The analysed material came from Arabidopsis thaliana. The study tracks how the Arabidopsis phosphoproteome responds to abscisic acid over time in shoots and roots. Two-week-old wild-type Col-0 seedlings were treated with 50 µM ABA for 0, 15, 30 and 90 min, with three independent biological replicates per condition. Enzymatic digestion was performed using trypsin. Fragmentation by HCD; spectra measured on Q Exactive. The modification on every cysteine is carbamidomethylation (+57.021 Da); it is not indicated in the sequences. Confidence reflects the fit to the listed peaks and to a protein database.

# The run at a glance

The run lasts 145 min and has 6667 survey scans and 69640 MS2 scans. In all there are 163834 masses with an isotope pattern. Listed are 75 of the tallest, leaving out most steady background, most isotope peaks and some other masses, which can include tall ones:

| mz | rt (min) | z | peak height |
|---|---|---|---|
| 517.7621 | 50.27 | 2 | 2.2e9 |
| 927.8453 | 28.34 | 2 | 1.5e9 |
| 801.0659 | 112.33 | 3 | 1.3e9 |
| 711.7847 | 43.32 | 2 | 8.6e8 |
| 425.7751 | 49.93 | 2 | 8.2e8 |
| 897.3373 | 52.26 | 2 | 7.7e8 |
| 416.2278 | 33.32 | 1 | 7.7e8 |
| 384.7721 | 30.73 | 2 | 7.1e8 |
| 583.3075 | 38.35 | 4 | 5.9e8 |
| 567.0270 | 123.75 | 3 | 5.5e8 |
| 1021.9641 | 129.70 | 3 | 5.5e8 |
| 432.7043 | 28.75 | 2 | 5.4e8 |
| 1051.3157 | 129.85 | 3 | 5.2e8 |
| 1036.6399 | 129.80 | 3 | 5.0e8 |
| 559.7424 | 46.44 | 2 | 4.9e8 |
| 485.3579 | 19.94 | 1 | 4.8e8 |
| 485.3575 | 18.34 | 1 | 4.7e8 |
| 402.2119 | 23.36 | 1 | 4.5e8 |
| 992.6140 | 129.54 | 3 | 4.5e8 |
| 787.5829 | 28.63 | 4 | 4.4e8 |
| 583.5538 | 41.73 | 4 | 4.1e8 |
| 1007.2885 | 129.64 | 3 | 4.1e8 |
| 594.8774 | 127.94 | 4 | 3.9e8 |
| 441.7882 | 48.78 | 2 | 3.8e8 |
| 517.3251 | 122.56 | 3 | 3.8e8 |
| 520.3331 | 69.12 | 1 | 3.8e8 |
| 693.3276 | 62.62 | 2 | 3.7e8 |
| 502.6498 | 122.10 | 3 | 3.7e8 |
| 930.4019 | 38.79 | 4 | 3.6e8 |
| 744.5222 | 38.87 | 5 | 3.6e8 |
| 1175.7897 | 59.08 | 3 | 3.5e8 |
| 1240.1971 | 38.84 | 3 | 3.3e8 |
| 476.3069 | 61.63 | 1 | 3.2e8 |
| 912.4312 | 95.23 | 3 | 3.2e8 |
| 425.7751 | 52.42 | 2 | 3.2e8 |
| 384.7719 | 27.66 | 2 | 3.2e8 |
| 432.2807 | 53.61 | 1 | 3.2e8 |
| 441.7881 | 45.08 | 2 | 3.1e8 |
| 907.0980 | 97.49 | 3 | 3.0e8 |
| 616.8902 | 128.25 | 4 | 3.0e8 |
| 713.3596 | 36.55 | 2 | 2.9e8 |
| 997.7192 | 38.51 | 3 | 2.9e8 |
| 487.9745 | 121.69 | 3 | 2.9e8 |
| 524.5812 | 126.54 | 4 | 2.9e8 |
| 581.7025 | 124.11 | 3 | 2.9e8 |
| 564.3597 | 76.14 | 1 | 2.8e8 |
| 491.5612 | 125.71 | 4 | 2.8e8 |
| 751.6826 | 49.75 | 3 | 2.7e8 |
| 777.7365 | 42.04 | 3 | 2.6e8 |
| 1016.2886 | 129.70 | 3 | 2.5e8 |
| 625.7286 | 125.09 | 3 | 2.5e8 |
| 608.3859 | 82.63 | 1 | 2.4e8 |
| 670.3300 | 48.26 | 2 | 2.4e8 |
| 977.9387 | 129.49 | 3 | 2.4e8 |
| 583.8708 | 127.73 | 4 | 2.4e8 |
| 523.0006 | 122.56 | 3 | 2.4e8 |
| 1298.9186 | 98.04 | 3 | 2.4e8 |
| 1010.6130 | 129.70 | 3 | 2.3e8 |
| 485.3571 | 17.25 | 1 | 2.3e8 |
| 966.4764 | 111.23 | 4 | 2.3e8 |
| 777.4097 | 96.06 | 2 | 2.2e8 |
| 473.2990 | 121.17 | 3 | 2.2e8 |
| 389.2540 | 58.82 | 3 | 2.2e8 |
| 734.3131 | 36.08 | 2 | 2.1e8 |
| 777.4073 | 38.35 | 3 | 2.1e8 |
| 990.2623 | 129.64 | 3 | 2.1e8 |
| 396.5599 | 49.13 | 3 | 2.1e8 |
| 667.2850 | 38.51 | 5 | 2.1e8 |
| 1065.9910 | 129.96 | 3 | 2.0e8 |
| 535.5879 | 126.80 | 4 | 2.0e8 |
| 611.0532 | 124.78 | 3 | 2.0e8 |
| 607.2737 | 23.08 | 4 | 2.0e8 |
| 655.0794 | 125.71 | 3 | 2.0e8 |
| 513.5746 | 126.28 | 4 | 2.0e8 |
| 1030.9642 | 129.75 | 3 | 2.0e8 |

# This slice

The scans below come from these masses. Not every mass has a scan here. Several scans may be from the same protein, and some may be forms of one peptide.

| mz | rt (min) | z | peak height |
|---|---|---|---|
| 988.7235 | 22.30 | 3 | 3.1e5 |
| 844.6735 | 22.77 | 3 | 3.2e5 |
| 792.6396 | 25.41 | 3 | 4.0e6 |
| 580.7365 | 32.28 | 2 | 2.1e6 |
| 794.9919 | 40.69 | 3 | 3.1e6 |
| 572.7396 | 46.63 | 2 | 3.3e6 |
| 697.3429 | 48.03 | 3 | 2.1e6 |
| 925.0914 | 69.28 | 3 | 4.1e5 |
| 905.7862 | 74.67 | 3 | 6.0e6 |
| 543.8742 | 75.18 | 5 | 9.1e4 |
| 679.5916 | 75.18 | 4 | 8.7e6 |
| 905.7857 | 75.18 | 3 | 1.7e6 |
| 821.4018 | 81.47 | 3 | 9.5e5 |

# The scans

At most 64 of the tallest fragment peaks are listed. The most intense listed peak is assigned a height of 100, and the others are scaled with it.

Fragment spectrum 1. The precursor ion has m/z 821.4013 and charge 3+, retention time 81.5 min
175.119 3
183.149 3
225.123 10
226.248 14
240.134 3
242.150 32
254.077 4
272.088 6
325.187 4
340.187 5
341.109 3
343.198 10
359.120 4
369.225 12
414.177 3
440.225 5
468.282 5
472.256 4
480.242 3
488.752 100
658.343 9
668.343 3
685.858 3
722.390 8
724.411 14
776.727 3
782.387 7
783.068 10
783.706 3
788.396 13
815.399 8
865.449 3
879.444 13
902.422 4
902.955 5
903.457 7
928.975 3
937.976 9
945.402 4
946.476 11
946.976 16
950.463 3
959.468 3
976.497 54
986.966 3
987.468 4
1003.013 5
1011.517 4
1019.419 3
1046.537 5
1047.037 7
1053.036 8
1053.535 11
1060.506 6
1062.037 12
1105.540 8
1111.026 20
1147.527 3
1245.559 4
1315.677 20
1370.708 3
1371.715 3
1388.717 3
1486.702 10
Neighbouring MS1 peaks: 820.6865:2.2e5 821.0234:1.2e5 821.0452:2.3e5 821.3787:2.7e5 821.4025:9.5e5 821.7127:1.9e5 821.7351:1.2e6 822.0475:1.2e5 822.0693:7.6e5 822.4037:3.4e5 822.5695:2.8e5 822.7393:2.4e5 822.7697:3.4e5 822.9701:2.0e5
Matches:
* LQTFS[Phospho]SFQKPLEPPNNNAPPR (confidence 70%)
* LQTFSS[Phospho]FQKPLEPPNNNAPPR (confidence 25%)
Fragment assignments (first sequence): 175.119: y1; 369.225: y3; 668.343: y6; 782.387: y7; 879.444: y8; 440.225: y8++; 976.497: y9; 488.752: y9++; 1105.540: y10; 1315.677: y12; 658.343: y12++; 722.390: y13++; 986.966: y17++; 1060.506: y18++; 1111.026: y19++; 783.706: y20+++; 242.150: b2; 343.198: b3; 1019.419: b8; 1147.527: b9; 1486.702: b12; 959.468: y9-NH3; 480.242: y9-NH3++; 937.976: y17-H3PO4++; 1011.517: y18-H3PO4++; 1062.037: y19-H3PO4++; 225.123: b2-NH3; 325.187: b3-H2O; 472.256: b4-H2O; 1388.717: b12-H3PO4; 1047.037: b19-H3PO4++; 815.399: precursor-H2O+++; 340.187: internal-PLE; 468.282: internal-KPLE; 987.468: y17++ isotope

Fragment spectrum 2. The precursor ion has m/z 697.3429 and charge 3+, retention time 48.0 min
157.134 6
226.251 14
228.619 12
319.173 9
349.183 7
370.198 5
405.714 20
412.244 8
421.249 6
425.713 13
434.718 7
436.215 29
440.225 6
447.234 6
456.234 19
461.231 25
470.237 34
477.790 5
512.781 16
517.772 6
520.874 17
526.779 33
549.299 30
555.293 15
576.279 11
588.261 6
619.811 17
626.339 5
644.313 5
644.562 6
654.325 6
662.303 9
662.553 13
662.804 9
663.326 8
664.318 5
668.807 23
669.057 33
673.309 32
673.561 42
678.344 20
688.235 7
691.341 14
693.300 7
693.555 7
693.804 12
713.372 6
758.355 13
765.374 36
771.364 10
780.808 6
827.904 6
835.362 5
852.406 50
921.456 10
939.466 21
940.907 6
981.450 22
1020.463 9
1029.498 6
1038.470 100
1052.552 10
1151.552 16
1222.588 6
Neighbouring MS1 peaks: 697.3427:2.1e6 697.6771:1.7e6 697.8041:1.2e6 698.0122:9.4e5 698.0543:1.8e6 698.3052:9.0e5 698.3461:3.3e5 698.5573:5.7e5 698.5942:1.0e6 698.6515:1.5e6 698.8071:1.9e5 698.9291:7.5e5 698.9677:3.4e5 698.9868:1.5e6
Matches:
* KRTS[Phospho]TLTAIGESSEISSSR (confidence 50%)
* KRTST[Phospho]LTAIGESSEISSSR (confidence 25%)
* KRT[Phospho]STLTAIGESSEISSSR (confidence 20%)
Fragment assignments (first sequence): 349.183: y3; 436.215: y4; 549.299: y5; 678.344: y6; 765.374: y7; 852.406: y8; 981.450: y9; 1038.470: y10; 1151.552: y11; 576.279: y11++; 1222.588: y12; 434.718: b7++; 939.466: b8; 470.237: b8++; 1052.552: b9; 526.779: b9++; 555.293: b10++; 619.811: b11++; 663.326: b12++; 771.364: b14++; 827.904: b15++; 1020.463: y10-H2O; 425.713: b7-H2O++; 921.456: b8-H2O; 421.249: b8-H3PO4++; 461.231: b8-H2O++; 477.790: b9-H3PO4++; 517.772: b9-H2O++; 654.325: b12-H2O++; 691.341: precursor-H2O+++

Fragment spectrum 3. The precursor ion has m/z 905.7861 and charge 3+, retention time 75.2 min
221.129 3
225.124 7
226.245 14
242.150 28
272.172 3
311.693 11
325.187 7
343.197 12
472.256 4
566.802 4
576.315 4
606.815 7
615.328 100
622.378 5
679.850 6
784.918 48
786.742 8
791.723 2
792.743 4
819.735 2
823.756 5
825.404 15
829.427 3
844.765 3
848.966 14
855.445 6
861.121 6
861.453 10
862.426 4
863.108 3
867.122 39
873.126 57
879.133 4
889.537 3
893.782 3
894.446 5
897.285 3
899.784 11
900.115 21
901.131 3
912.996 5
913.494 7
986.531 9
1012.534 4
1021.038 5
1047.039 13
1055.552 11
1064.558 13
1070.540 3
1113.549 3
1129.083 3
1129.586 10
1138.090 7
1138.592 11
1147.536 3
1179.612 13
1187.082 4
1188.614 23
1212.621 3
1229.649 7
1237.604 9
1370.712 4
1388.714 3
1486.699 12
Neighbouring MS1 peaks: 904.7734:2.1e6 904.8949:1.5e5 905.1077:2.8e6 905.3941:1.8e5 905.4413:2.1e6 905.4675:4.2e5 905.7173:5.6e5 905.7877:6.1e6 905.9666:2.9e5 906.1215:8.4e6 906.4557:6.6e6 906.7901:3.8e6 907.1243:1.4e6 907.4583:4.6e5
Matches:
* LQTFSS[Phospho]FQKPLEPPNNNAPPRPR (confidence 95%)
* LQTFS[Phospho]SFQKPLEPPNNNAPPRPR (confidence 5%)
Fragment assignments (first sequence): 272.172: y2; 622.378: y5; 311.693: y5++; 566.802: y10++; 1229.649: y11; 615.328: y11++; 679.850: y12++; 784.918: y14++; 848.966: y15++; 912.996: y16++; 986.531: y17++; 1113.549: y19++; 1187.082: y20++; 791.723: y20+++; 1237.604: y21++; 825.404: y21+++; 242.150: b2; 343.197: b3; 1486.699: b12; 1212.621: y11-NH3; 606.815: y11-NH3++; 1021.038: y18-H3PO4++; 1064.558: y19-H3PO4++; 1138.090: y20-H3PO4++; 1188.614: y21-H3PO4++; 225.124: b2-NH3; 325.187: b3-H2O; 472.256: b4-H2O; 1388.714: b12-H3PO4; 873.126: precursor-H3PO4+++; 899.784: precursor-H2O+++; 900.115: precursor-NH3+++; 913.494: y16++ isotope; 1138.592: y20-H3PO4++ isotope

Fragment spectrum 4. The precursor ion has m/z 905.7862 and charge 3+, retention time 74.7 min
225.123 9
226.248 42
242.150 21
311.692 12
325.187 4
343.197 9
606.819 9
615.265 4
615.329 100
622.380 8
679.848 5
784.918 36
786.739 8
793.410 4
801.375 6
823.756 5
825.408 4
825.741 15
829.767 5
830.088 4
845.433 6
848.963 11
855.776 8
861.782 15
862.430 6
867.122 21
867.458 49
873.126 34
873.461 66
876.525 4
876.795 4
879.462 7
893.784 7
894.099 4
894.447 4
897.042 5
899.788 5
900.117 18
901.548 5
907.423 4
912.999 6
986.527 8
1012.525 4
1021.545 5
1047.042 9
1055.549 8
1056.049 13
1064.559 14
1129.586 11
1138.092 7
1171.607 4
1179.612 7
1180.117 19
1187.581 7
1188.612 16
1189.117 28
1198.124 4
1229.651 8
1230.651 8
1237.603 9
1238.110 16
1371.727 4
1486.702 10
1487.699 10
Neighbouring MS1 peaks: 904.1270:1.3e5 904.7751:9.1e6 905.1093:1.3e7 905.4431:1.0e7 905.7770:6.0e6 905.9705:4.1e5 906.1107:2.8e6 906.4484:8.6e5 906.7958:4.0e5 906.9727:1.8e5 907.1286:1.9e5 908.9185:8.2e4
Same precursor as scan 3. Recurring here: that scan's y11++, y12++, y14++, y15++, y16++, y17++, y21++ and y21+++.
Matches:
* LQTFSS[Phospho]FQKPLEPPNNNAPPRPR (confidence 50%)
* LQTFS[Phospho]SFQKPLEPPNNNAPPRPR (confidence 45%)
Fragment assignments (first sequence): 622.380: y5; 311.692: y5++; 1229.651: y11; 615.329: y11++; 679.848: y12++; 784.918: y14++; 848.963: y15++; 912.999: y16++; 986.527: y17++; 1237.603: y21++; 825.408: y21+++; 242.150: b2; 343.197: b3; 1486.702: b12; 606.819: y11-NH3++; 1064.559: y19-H3PO4++; 1138.092: y20-H3PO4++; 1188.612: y21-H3PO4++; 225.123: b2-NH3; 325.187: b3-H2O; 1047.042: b19-H3PO4++; 873.126: precursor-H3PO4+++; 899.788: precursor-H2O+++; 900.117: precursor-NH3+++; 873.461: precursor-H3PO4+++ isotope; 1189.117: y21-H3PO4++ isotope; 1230.651: y11 isotope; 1238.110: y21++ isotope; 1487.699: b12 isotope

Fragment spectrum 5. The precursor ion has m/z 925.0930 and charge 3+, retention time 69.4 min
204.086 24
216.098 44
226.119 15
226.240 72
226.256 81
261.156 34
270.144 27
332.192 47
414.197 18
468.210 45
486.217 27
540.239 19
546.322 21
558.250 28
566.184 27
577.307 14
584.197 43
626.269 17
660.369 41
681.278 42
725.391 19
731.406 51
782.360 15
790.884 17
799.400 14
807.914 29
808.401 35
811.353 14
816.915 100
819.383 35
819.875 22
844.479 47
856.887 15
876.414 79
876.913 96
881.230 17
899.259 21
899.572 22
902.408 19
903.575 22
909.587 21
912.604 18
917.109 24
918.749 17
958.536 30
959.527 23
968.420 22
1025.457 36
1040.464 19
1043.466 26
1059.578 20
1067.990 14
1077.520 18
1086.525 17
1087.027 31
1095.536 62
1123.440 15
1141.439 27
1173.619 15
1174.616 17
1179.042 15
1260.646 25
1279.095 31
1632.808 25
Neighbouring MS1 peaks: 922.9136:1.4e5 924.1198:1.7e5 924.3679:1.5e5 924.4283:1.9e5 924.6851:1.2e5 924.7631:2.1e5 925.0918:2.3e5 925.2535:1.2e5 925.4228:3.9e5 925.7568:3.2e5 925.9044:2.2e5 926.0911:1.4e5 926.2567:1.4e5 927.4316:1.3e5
Matches:
* TS[Phospho]VSEPSTGSGAPSSTSNTNLANTLANK (confidence 50%)
* T[Phospho]SVSEPSTGSGAPSSTSNTNLANTLANK (confidence 25%)
* TSVS[Phospho]EPSTGSGAPSSTSNTNLANTLANK (confidence 10%)
Fragment assignments (first sequence): 261.156: y2; 332.192: y3; 546.322: y5; 660.369: y6; 731.406: y7; 844.479: y8; 958.536: y9; 1059.578: y10; 1173.619: y11; 1260.646: y12; 1632.808: y16; 816.915: y16++; 1095.536: y23++; 584.197: b5; 1141.439: b12; 807.914: y16-H2O++; 808.401: y16-NH3++; 1086.525: y23-H2O++; 1087.027: y23-NH3++; 270.144: b3-H3PO4; 486.217: b5-H3PO4; 566.184: b5-H2O; 1043.466: b12-H3PO4; 1123.440: b12-H2O; 216.098: internal-NT; 226.119: internal-GAP; 1174.616: y11 isotope

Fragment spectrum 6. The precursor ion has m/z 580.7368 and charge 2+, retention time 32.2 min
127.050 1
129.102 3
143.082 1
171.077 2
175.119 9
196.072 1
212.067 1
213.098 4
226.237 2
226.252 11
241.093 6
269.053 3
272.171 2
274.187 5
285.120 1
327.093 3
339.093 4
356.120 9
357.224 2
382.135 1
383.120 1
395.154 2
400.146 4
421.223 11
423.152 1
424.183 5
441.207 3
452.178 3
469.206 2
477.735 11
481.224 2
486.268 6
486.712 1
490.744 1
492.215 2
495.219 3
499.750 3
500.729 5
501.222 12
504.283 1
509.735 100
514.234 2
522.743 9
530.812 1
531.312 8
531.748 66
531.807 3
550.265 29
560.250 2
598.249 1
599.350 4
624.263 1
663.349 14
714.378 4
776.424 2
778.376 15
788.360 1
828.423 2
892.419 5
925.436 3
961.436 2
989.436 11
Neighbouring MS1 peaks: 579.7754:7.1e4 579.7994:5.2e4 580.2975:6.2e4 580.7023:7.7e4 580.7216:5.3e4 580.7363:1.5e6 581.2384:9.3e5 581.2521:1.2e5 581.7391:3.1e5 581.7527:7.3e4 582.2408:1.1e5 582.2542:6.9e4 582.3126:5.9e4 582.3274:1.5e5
Matches:
* TS[Phospho]NDLEM[Oxidation]VR (confidence 95%)
Fragment assignments: 175.119: y1; 274.187: y2; 421.223: y3; 550.265: y4; 663.349: y5; 778.376: y6; 892.419: y7; 269.053: b2; 357.224: y3-CH4SO; 486.268: y4-CH4SO; 599.350: y5-CH4SO; 714.378: y6-CH4SO; 828.423: y7-CH4SO; 961.436: y8-H3PO4; 481.224: y8-H3PO4++; 171.077: b2-H3PO4; 285.120: b3-H3PO4; 400.146: b4-H3PO4; 531.748: precursor-H3PO4++

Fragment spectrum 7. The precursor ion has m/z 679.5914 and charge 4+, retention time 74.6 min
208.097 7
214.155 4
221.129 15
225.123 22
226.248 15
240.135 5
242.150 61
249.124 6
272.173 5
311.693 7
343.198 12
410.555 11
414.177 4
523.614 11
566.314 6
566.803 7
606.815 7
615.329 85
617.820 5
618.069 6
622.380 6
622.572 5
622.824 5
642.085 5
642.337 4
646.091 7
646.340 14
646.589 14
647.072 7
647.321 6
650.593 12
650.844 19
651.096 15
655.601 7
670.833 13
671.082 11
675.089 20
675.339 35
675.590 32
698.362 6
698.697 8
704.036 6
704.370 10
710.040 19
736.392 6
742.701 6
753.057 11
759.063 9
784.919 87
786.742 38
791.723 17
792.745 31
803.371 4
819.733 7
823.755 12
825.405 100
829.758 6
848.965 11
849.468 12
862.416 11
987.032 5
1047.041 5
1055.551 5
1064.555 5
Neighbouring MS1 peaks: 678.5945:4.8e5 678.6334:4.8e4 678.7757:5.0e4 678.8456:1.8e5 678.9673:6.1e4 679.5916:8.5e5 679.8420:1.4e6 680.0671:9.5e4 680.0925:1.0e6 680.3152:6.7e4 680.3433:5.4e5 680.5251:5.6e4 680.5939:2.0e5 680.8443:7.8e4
Matches:
* LQTFS[Phospho]SFQKPLEPPNNNAPPRPR (confidence 50%)
* LQTFSS[Phospho]FQKPLEPPNNNAPPRPR (confidence 50%)
Fragment assignments (first sequence): 272.173: y2; 622.380: y5; 311.693: y5++; 566.803: y10++; 615.329: y11++; 410.555: y11+++; 736.392: y13++; 784.919: y14++; 523.614: y14+++; 848.965: y15++; 566.314: y15+++; 742.701: y19+++; 791.723: y20+++; 825.405: y21+++; 242.150: b2; 343.198: b3; 606.815: y11-NH3++; 1064.555: y19-H3PO4++; 225.123: b2-NH3; 214.155: a2; 675.089: precursor-H2O++++; 675.339: precursor-NH3++++; 221.129: internal-TF-CO; 249.124: internal-TF; 675.590: precursor-NH3++++ isotope; 849.468: y15++ isotope

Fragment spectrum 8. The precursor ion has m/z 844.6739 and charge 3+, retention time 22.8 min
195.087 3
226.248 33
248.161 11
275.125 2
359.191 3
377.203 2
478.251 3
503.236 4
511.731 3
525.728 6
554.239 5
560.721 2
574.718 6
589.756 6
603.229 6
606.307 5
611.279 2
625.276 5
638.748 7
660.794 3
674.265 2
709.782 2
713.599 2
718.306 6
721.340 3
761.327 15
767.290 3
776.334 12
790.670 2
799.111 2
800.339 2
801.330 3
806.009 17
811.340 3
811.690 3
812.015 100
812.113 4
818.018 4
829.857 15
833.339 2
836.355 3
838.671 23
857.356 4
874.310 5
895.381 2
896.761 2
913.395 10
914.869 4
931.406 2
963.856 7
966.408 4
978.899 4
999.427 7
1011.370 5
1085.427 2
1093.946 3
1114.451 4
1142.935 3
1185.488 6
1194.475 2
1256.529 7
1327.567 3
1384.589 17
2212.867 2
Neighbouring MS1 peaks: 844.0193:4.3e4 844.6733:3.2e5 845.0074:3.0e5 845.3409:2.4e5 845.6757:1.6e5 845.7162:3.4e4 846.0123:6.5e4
Matches:
* RNYS[Phospho]GTDHHGAAADYDDQTETK (confidence 98%)
Fragment assignments: 248.161: y2; 377.203: y3; 478.251: y4; 606.307: y5; 721.340: y6; 999.427: y8; 1114.451: y9; 1185.488: y10; 1256.529: y11; 1327.567: y12; 1384.589: y13; 761.327: y14++; 829.857: y15++; 966.408: y18++; 874.310: b7; 1011.370: b8; 574.718: b9++; 603.229: b10++; 638.748: b11++; 674.265: b12++; 709.782: b13++; 963.856: b17++; 1142.935: b20++; 359.191: y3-H2O; 503.236: b4-H3PO4; 776.334: b7-H3PO4; 913.395: b8-H3PO4; 525.728: b9-H3PO4++; 554.239: b10-H3PO4++; 589.756: b11-H3PO4++; 625.276: b12-H3PO4++; 660.794: b13-H3PO4++; 718.306: b14-H3PO4++; 857.356: b16-H3PO4++; 914.869: b17-H3PO4++; 978.899: b18-H3PO4++; 1093.946: b20-H3PO4++; 812.015: precursor-H3PO4+++; 838.671: precursor-H2O+++; 195.087: internal-HG; 275.125: internal-HH

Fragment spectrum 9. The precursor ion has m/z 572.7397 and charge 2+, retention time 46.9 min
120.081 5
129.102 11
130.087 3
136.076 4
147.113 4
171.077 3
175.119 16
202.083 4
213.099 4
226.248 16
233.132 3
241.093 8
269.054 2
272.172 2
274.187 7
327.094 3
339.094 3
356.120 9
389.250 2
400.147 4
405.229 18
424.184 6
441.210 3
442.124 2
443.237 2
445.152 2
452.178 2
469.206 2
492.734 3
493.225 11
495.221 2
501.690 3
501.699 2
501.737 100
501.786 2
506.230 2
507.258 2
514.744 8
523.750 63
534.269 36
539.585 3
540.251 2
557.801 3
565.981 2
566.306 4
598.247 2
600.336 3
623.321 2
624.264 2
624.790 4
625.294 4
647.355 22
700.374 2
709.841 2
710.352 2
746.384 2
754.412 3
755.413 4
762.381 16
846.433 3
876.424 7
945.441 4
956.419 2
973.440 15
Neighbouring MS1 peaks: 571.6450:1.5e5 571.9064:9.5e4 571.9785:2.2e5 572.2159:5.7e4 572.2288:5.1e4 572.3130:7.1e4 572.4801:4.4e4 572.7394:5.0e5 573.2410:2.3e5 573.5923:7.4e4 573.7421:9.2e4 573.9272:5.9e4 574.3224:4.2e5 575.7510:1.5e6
Against scan 6, the neutral mass is about 15.99 Da lighter. The peaks in common include scan 6's b2, y1 and y2. Moved by the same mass: scan 6's y3 to 405.229, y4 to 534.269, y5 to 647.355, y6 to 762.381, y7 to 876.424.
Matches:
* TS[Phospho]NDLEMVR (confidence 85%)
* T[Phospho]SNDLEMVR (confidence 10%)
Fragment assignments (first sequence): 175.119: y1; 274.187: y2; 405.229: y3; 534.269: y4; 647.355: y5; 762.381: y6; 876.424: y7; 269.054: b2; 945.441: y8-H3PO4; 171.077: b2-H3PO4; 400.147: b4-H3PO4; 523.750: precursor-H3PO4++

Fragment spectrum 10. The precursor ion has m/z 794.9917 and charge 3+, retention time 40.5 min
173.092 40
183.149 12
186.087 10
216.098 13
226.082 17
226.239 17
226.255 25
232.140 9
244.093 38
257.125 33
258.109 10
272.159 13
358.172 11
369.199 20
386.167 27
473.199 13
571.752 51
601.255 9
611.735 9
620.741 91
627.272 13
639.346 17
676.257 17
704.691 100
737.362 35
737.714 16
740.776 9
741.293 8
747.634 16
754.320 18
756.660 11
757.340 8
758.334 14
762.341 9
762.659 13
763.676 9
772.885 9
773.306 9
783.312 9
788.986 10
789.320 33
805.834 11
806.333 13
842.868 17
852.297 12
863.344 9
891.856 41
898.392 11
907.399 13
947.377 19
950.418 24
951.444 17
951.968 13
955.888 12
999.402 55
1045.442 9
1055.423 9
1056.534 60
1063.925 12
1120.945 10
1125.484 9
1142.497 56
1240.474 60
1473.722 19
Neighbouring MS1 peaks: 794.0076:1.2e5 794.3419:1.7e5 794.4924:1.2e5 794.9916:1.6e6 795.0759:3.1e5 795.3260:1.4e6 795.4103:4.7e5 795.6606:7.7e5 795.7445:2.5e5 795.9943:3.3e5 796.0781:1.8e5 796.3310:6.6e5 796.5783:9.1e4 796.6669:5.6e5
Matches:
* AANESQGDLQEPGSFSNS[Phospho]DHGR (confidence 65%)
* AANESQGDLQEPGSFS[Phospho]NSDHGR (confidence 30%)
Fragment assignments (first sequence): 232.140: y2; 369.199: y3; 852.297: y7; 1240.474: y11; 620.741: y11++; 805.834: y14++; 863.344: y15++; 891.856: y16++; 955.888: y17++; 999.402: y18++; 1063.925: y19++; 1120.945: y20++; 747.634: y20+++; 257.125: b3; 386.167: b4; 473.199: b5; 601.255: b6; 773.306: b8; 754.320: y7-H3PO4; 1045.442: y10-H3PO4; 1142.497: y11-H3PO4; 571.752: y11-H3PO4++; 611.735: y11-H2O++; 676.257: y12-H2O++; 740.776: y13-NH3++; 842.868: y16-H3PO4++; 947.377: y17-NH3++; 950.418: y18-H3PO4++; 1125.484: b11-H2O; 358.172: a4; 788.986: precursor-H2O+++; 789.320: precursor-NH3+++; 186.087: internal-AN; 216.098: internal-SQ; 226.082: internal-NE-H2O; 244.093: internal-NE; 258.109: internal-QE; 806.333: y14++ isotope

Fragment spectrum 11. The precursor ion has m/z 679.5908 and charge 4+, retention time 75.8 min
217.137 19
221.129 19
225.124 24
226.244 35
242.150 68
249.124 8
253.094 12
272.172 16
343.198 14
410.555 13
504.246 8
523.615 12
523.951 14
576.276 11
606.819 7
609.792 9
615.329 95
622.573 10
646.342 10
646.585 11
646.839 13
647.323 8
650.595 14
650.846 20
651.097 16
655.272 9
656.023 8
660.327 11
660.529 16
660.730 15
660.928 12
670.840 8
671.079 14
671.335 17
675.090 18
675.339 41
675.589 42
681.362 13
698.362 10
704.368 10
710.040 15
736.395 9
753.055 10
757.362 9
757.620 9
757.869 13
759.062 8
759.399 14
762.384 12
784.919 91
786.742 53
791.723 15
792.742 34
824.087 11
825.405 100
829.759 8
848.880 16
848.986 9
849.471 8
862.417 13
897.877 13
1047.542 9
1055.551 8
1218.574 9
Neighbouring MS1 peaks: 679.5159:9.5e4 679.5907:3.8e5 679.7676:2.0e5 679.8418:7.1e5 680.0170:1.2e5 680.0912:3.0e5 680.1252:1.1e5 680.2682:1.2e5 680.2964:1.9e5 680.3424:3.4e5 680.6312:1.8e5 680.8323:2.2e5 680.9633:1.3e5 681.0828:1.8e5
Matches:
* LQTFS[Phospho]SFQKPLEPPNNNAPPRPR (confidence 45%)
* LQTFSS[Phospho]FQKPLEPPNNNAPPRPR (confidence 40%)
Fragment assignments (first sequence): 272.172: y2; 615.329: y11++; 410.555: y11+++; 736.395: y13++; 784.919: y14++; 523.615: y14+++; 791.723: y20+++; 825.405: y21+++; 242.150: b2; 343.198: b3; 606.819: y11-NH3++; 670.840: y12-H2O++; 671.335: y12-NH3++; 225.124: b2-NH3; 675.090: precursor-H2O++++; 675.339: precursor-NH3++++; 221.129: internal-TF-CO; 249.124: internal-TF; 523.951: y14+++ isotope; 675.589: precursor-NH3++++ isotope

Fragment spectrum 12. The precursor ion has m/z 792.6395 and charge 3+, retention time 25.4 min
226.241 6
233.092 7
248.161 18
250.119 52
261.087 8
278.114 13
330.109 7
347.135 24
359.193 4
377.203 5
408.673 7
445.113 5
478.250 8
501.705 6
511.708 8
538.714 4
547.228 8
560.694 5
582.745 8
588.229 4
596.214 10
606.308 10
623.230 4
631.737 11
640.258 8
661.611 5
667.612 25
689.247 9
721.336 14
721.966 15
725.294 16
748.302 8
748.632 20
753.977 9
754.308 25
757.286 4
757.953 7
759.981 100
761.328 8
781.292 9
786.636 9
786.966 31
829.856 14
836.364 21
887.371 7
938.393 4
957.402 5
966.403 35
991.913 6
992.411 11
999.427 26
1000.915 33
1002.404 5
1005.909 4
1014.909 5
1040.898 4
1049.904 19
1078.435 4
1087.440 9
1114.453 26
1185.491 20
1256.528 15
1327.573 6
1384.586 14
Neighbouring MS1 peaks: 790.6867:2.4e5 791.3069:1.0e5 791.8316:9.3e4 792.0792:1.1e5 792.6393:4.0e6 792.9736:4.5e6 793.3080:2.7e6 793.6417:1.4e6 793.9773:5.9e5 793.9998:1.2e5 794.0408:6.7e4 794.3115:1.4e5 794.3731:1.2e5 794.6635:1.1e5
Relative to scan 8, this peptide measures about 156.10 Da lighter. Shared peaks include scan 8's y9, y10, y11, y12, y13, y14++, y15++ and y18++. Shifted by that mass, divided by the ion's charge: that scan's b11++ to 560.694 (b10++ here), b12++ to 596.214 (b11++ here), b13++ to 631.737 (b12++ here).
Matches:
* NYS[Phospho]GTDHHGAAADYDDQTETK (confidence 98%)
Fragment assignments: 248.161: y2; 377.203: y3; 478.250: y4; 606.308: y5; 721.336: y6; 836.364: y7; 999.427: y8; 1114.453: y9; 1185.491: y10; 1256.528: y11; 1327.573: y12; 1384.586: y13; 761.328: y14++; 829.856: y15++; 887.371: y16++; 966.403: y18++; 1049.904: y19++; 278.114: b2; 445.113: b3; 560.694: b10++; 596.214: b11++; 631.737: b12++; 689.247: b13++; 359.193: y3-H2O; 957.402: y18-H2O++; 1000.915: y19-H3PO4++; 1040.898: y19-H2O++; 261.087: b2-NH3; 347.135: b3-H3PO4; 757.286: b7-H3PO4; 511.708: b10-H3PO4++; 547.228: b11-H3PO4++; 582.745: b12-H3PO4++; 640.258: b13-H3PO4++; 250.119: a2; 759.981: precursor-H3PO4+++; 786.636: precursor-H2O+++; 786.966: precursor-NH3+++

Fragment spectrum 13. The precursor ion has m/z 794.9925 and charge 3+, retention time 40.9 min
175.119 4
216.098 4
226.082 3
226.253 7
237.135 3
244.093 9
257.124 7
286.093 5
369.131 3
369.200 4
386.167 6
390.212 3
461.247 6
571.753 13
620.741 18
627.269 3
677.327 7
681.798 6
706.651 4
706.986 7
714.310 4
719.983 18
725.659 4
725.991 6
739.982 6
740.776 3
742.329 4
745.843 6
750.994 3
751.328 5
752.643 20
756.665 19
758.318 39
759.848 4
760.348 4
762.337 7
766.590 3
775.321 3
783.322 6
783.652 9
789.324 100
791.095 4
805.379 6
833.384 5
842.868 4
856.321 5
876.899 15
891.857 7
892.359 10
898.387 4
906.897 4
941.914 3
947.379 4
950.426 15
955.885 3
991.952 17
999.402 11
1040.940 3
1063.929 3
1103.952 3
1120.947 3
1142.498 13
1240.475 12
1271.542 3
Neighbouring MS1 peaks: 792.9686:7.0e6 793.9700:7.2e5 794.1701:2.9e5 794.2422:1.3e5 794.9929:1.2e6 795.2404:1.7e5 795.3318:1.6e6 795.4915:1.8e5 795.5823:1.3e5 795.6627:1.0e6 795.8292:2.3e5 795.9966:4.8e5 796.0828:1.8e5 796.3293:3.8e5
Matches:
* AANESQGDLQEPGSFSNS[Phospho]DHGR (confidence 40%)
* AANESQGDLQEPGSFS[Phospho]NSDHGR (confidence 30%)
* AANESQGDLQEPGS[Phospho]FSNSDHGR (confidence 20%)
Fragment assignments (first sequence): 175.119: y1; 369.200: y3; 1240.475: y11; 620.741: y11++; 891.857: y16++; 955.885: y17++; 999.402: y18++; 1063.929: y19++; 1120.947: y20++; 257.124: b3; 386.167: b4; 1142.498: y11-H3PO4; 571.753: y11-H3PO4++; 1271.542: y12-H3PO4; 740.776: y13-NH3++; 842.868: y16-H3PO4++; 906.897: y17-H3PO4++; 947.379: y17-NH3++; 762.337: precursor-H3PO4+++; 216.098: internal-SQ; 226.082: internal-NE-H2O; 244.093: internal-NE; 892.359: y16++ isotope

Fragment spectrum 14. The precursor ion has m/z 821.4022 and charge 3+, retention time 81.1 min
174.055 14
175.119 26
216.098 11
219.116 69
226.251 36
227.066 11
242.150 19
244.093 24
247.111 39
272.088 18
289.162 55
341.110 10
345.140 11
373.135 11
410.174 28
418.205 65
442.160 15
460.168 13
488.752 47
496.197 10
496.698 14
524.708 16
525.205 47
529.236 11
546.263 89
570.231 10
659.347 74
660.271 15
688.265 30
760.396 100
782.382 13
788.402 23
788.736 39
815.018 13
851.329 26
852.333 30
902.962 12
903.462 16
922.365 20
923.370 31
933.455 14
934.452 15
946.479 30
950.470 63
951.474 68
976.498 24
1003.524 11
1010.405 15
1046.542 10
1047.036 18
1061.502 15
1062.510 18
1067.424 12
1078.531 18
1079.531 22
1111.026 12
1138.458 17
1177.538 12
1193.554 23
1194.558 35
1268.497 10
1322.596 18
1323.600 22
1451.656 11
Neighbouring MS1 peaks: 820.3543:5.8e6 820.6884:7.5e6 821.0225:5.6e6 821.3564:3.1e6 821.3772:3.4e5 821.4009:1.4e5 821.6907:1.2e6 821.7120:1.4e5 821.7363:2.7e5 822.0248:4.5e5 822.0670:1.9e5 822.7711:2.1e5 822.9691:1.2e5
Matches:
* LQT[Phospho]FSSFQKPLEPPNNNAPPR (confidence 35%)
* LQTFS[Phospho]SFQKPLEPPNNNAPPR (confidence 20%)
* none of these (confidence 45%)
Fragment assignments (first sequence): 175.119: y1; 976.498: y9; 488.752: y9++; 903.462: y16++; 1111.026: y19++; 242.150: b2; 570.231: b4; 1047.036: b19-H3PO4++; 788.736: precursor-H3PO4+++

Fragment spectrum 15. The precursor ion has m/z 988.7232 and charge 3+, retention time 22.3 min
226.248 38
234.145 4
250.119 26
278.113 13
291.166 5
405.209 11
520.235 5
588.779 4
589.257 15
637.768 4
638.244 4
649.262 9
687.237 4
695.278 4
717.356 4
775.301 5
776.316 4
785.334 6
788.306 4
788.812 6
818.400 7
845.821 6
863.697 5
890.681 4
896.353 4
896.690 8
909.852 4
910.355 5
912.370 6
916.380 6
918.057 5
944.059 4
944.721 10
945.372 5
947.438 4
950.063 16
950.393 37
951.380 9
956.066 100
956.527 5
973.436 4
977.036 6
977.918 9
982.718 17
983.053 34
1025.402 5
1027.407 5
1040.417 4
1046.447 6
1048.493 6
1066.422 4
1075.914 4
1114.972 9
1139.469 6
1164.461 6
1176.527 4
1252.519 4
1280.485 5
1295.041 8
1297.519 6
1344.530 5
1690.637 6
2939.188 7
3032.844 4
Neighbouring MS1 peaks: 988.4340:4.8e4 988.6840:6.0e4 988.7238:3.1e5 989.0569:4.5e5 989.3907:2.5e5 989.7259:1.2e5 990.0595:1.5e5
Matches:
* NYSGTDHHGAAADYDDQTETKS[Phospho]DNGSK (confidence 99%)
Fragment assignments: 234.145: y2; 291.166: y3; 405.209: y4; 520.235: y5; 687.237: y6; 916.380: y8; 637.768: y11++; 695.278: y12++; 896.353: y25+++; 278.113: b2; 638.244: b6; 775.301: b7; 1040.417: b10; 1297.519: b13; 649.262: b13++; 788.306: b15++; 1690.637: b16; 845.821: b16++; 909.852: b17++; 1139.469: b21++; 1280.485: b23++; 589.257: y6-H3PO4; 717.356: y7-H3PO4; 818.400: y8-H3PO4; 947.438: y9-H3PO4; 1027.407: y9-H2O; 1048.493: y10-H3PO4; 588.779: y11-H3PO4++; 785.334: y14-H3PO4++; 977.918: y19-H3PO4++; 1046.447: y20-H3PO4++; 1114.972: y21-H3PO4++; 1295.041: y25-H3PO4++; 951.380: b9-H2O; 1066.422: b20-H2O++; 250.119: a2; 956.066: precursor-H3PO4+++; 982.718: precursor-H2O+++; 983.053: precursor-NH3+++; 788.812: b15++ isotope; 896.690: y25+++ isotope; 910.355: b17++ isotope

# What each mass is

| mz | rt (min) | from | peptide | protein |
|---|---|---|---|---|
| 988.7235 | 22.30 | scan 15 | NYSGTDHHGAAADYDDQTETKS[Phospho]DNGSK | BCHC2 |
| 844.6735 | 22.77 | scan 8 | RNYS[Phospho]GTDHHGAAADYDDQTETK | BCHC2 |
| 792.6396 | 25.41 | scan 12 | NYS[Phospho]GTDHHGAAADYDDQTETK | BCHC2 |
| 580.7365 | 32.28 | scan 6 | TS[Phospho]NDLEM[Oxidation]VR | BCHC2 |
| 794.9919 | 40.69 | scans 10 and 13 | AANESQGDLQEPGSFSNS[Phospho]DHGR (site uncertain) | BCHC2 |
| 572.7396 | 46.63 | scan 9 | TS[Phospho]NDLEMVR (site uncertain) | BCHC2 |
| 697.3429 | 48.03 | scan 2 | KRTS[Phospho]TLTAIGESSEISSSR (site uncertain) | BCHC2 |
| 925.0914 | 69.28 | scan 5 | TS[Phospho]VSEPSTGSGAPSSTSNTNLANTLANK (site uncertain) | BCHC2 |
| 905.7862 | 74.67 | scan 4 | LQTFSS[Phospho]FQKPLEPPNNNAPPRPR (site uncertain) | BCHC2 |
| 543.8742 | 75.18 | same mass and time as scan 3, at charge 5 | LQTFSS[Phospho]FQKPLEPPNNNAPPRPR (site uncertain) | BCHC2 |
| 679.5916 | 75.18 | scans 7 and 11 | LQTFS[Phospho]SFQKPLEPPNNNAPPRPR (site uncertain) | BCHC2 |
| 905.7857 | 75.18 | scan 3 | LQTFSS[Phospho]FQKPLEPPNNNAPPRPR (site uncertain) | BCHC2 |
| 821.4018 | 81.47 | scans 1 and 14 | LQTFS[Phospho]SFQKPLEPPNNNAPPR (site uncertain) | BCHC2 |

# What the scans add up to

- Scans 1, 2, 3, 4, 5, 6, 7, 8, 9, 10, 11, 12, 13 and 15: 9 peptides of BEACH domain-containing protein C2 (BCHC2, F4IG73). These scans cover residues 55-76, 1462-1480, 1844-1866, 2037-2064, 2130-2138 and 2760-2787 of its 3001 residues. Scan 14 may belong here too.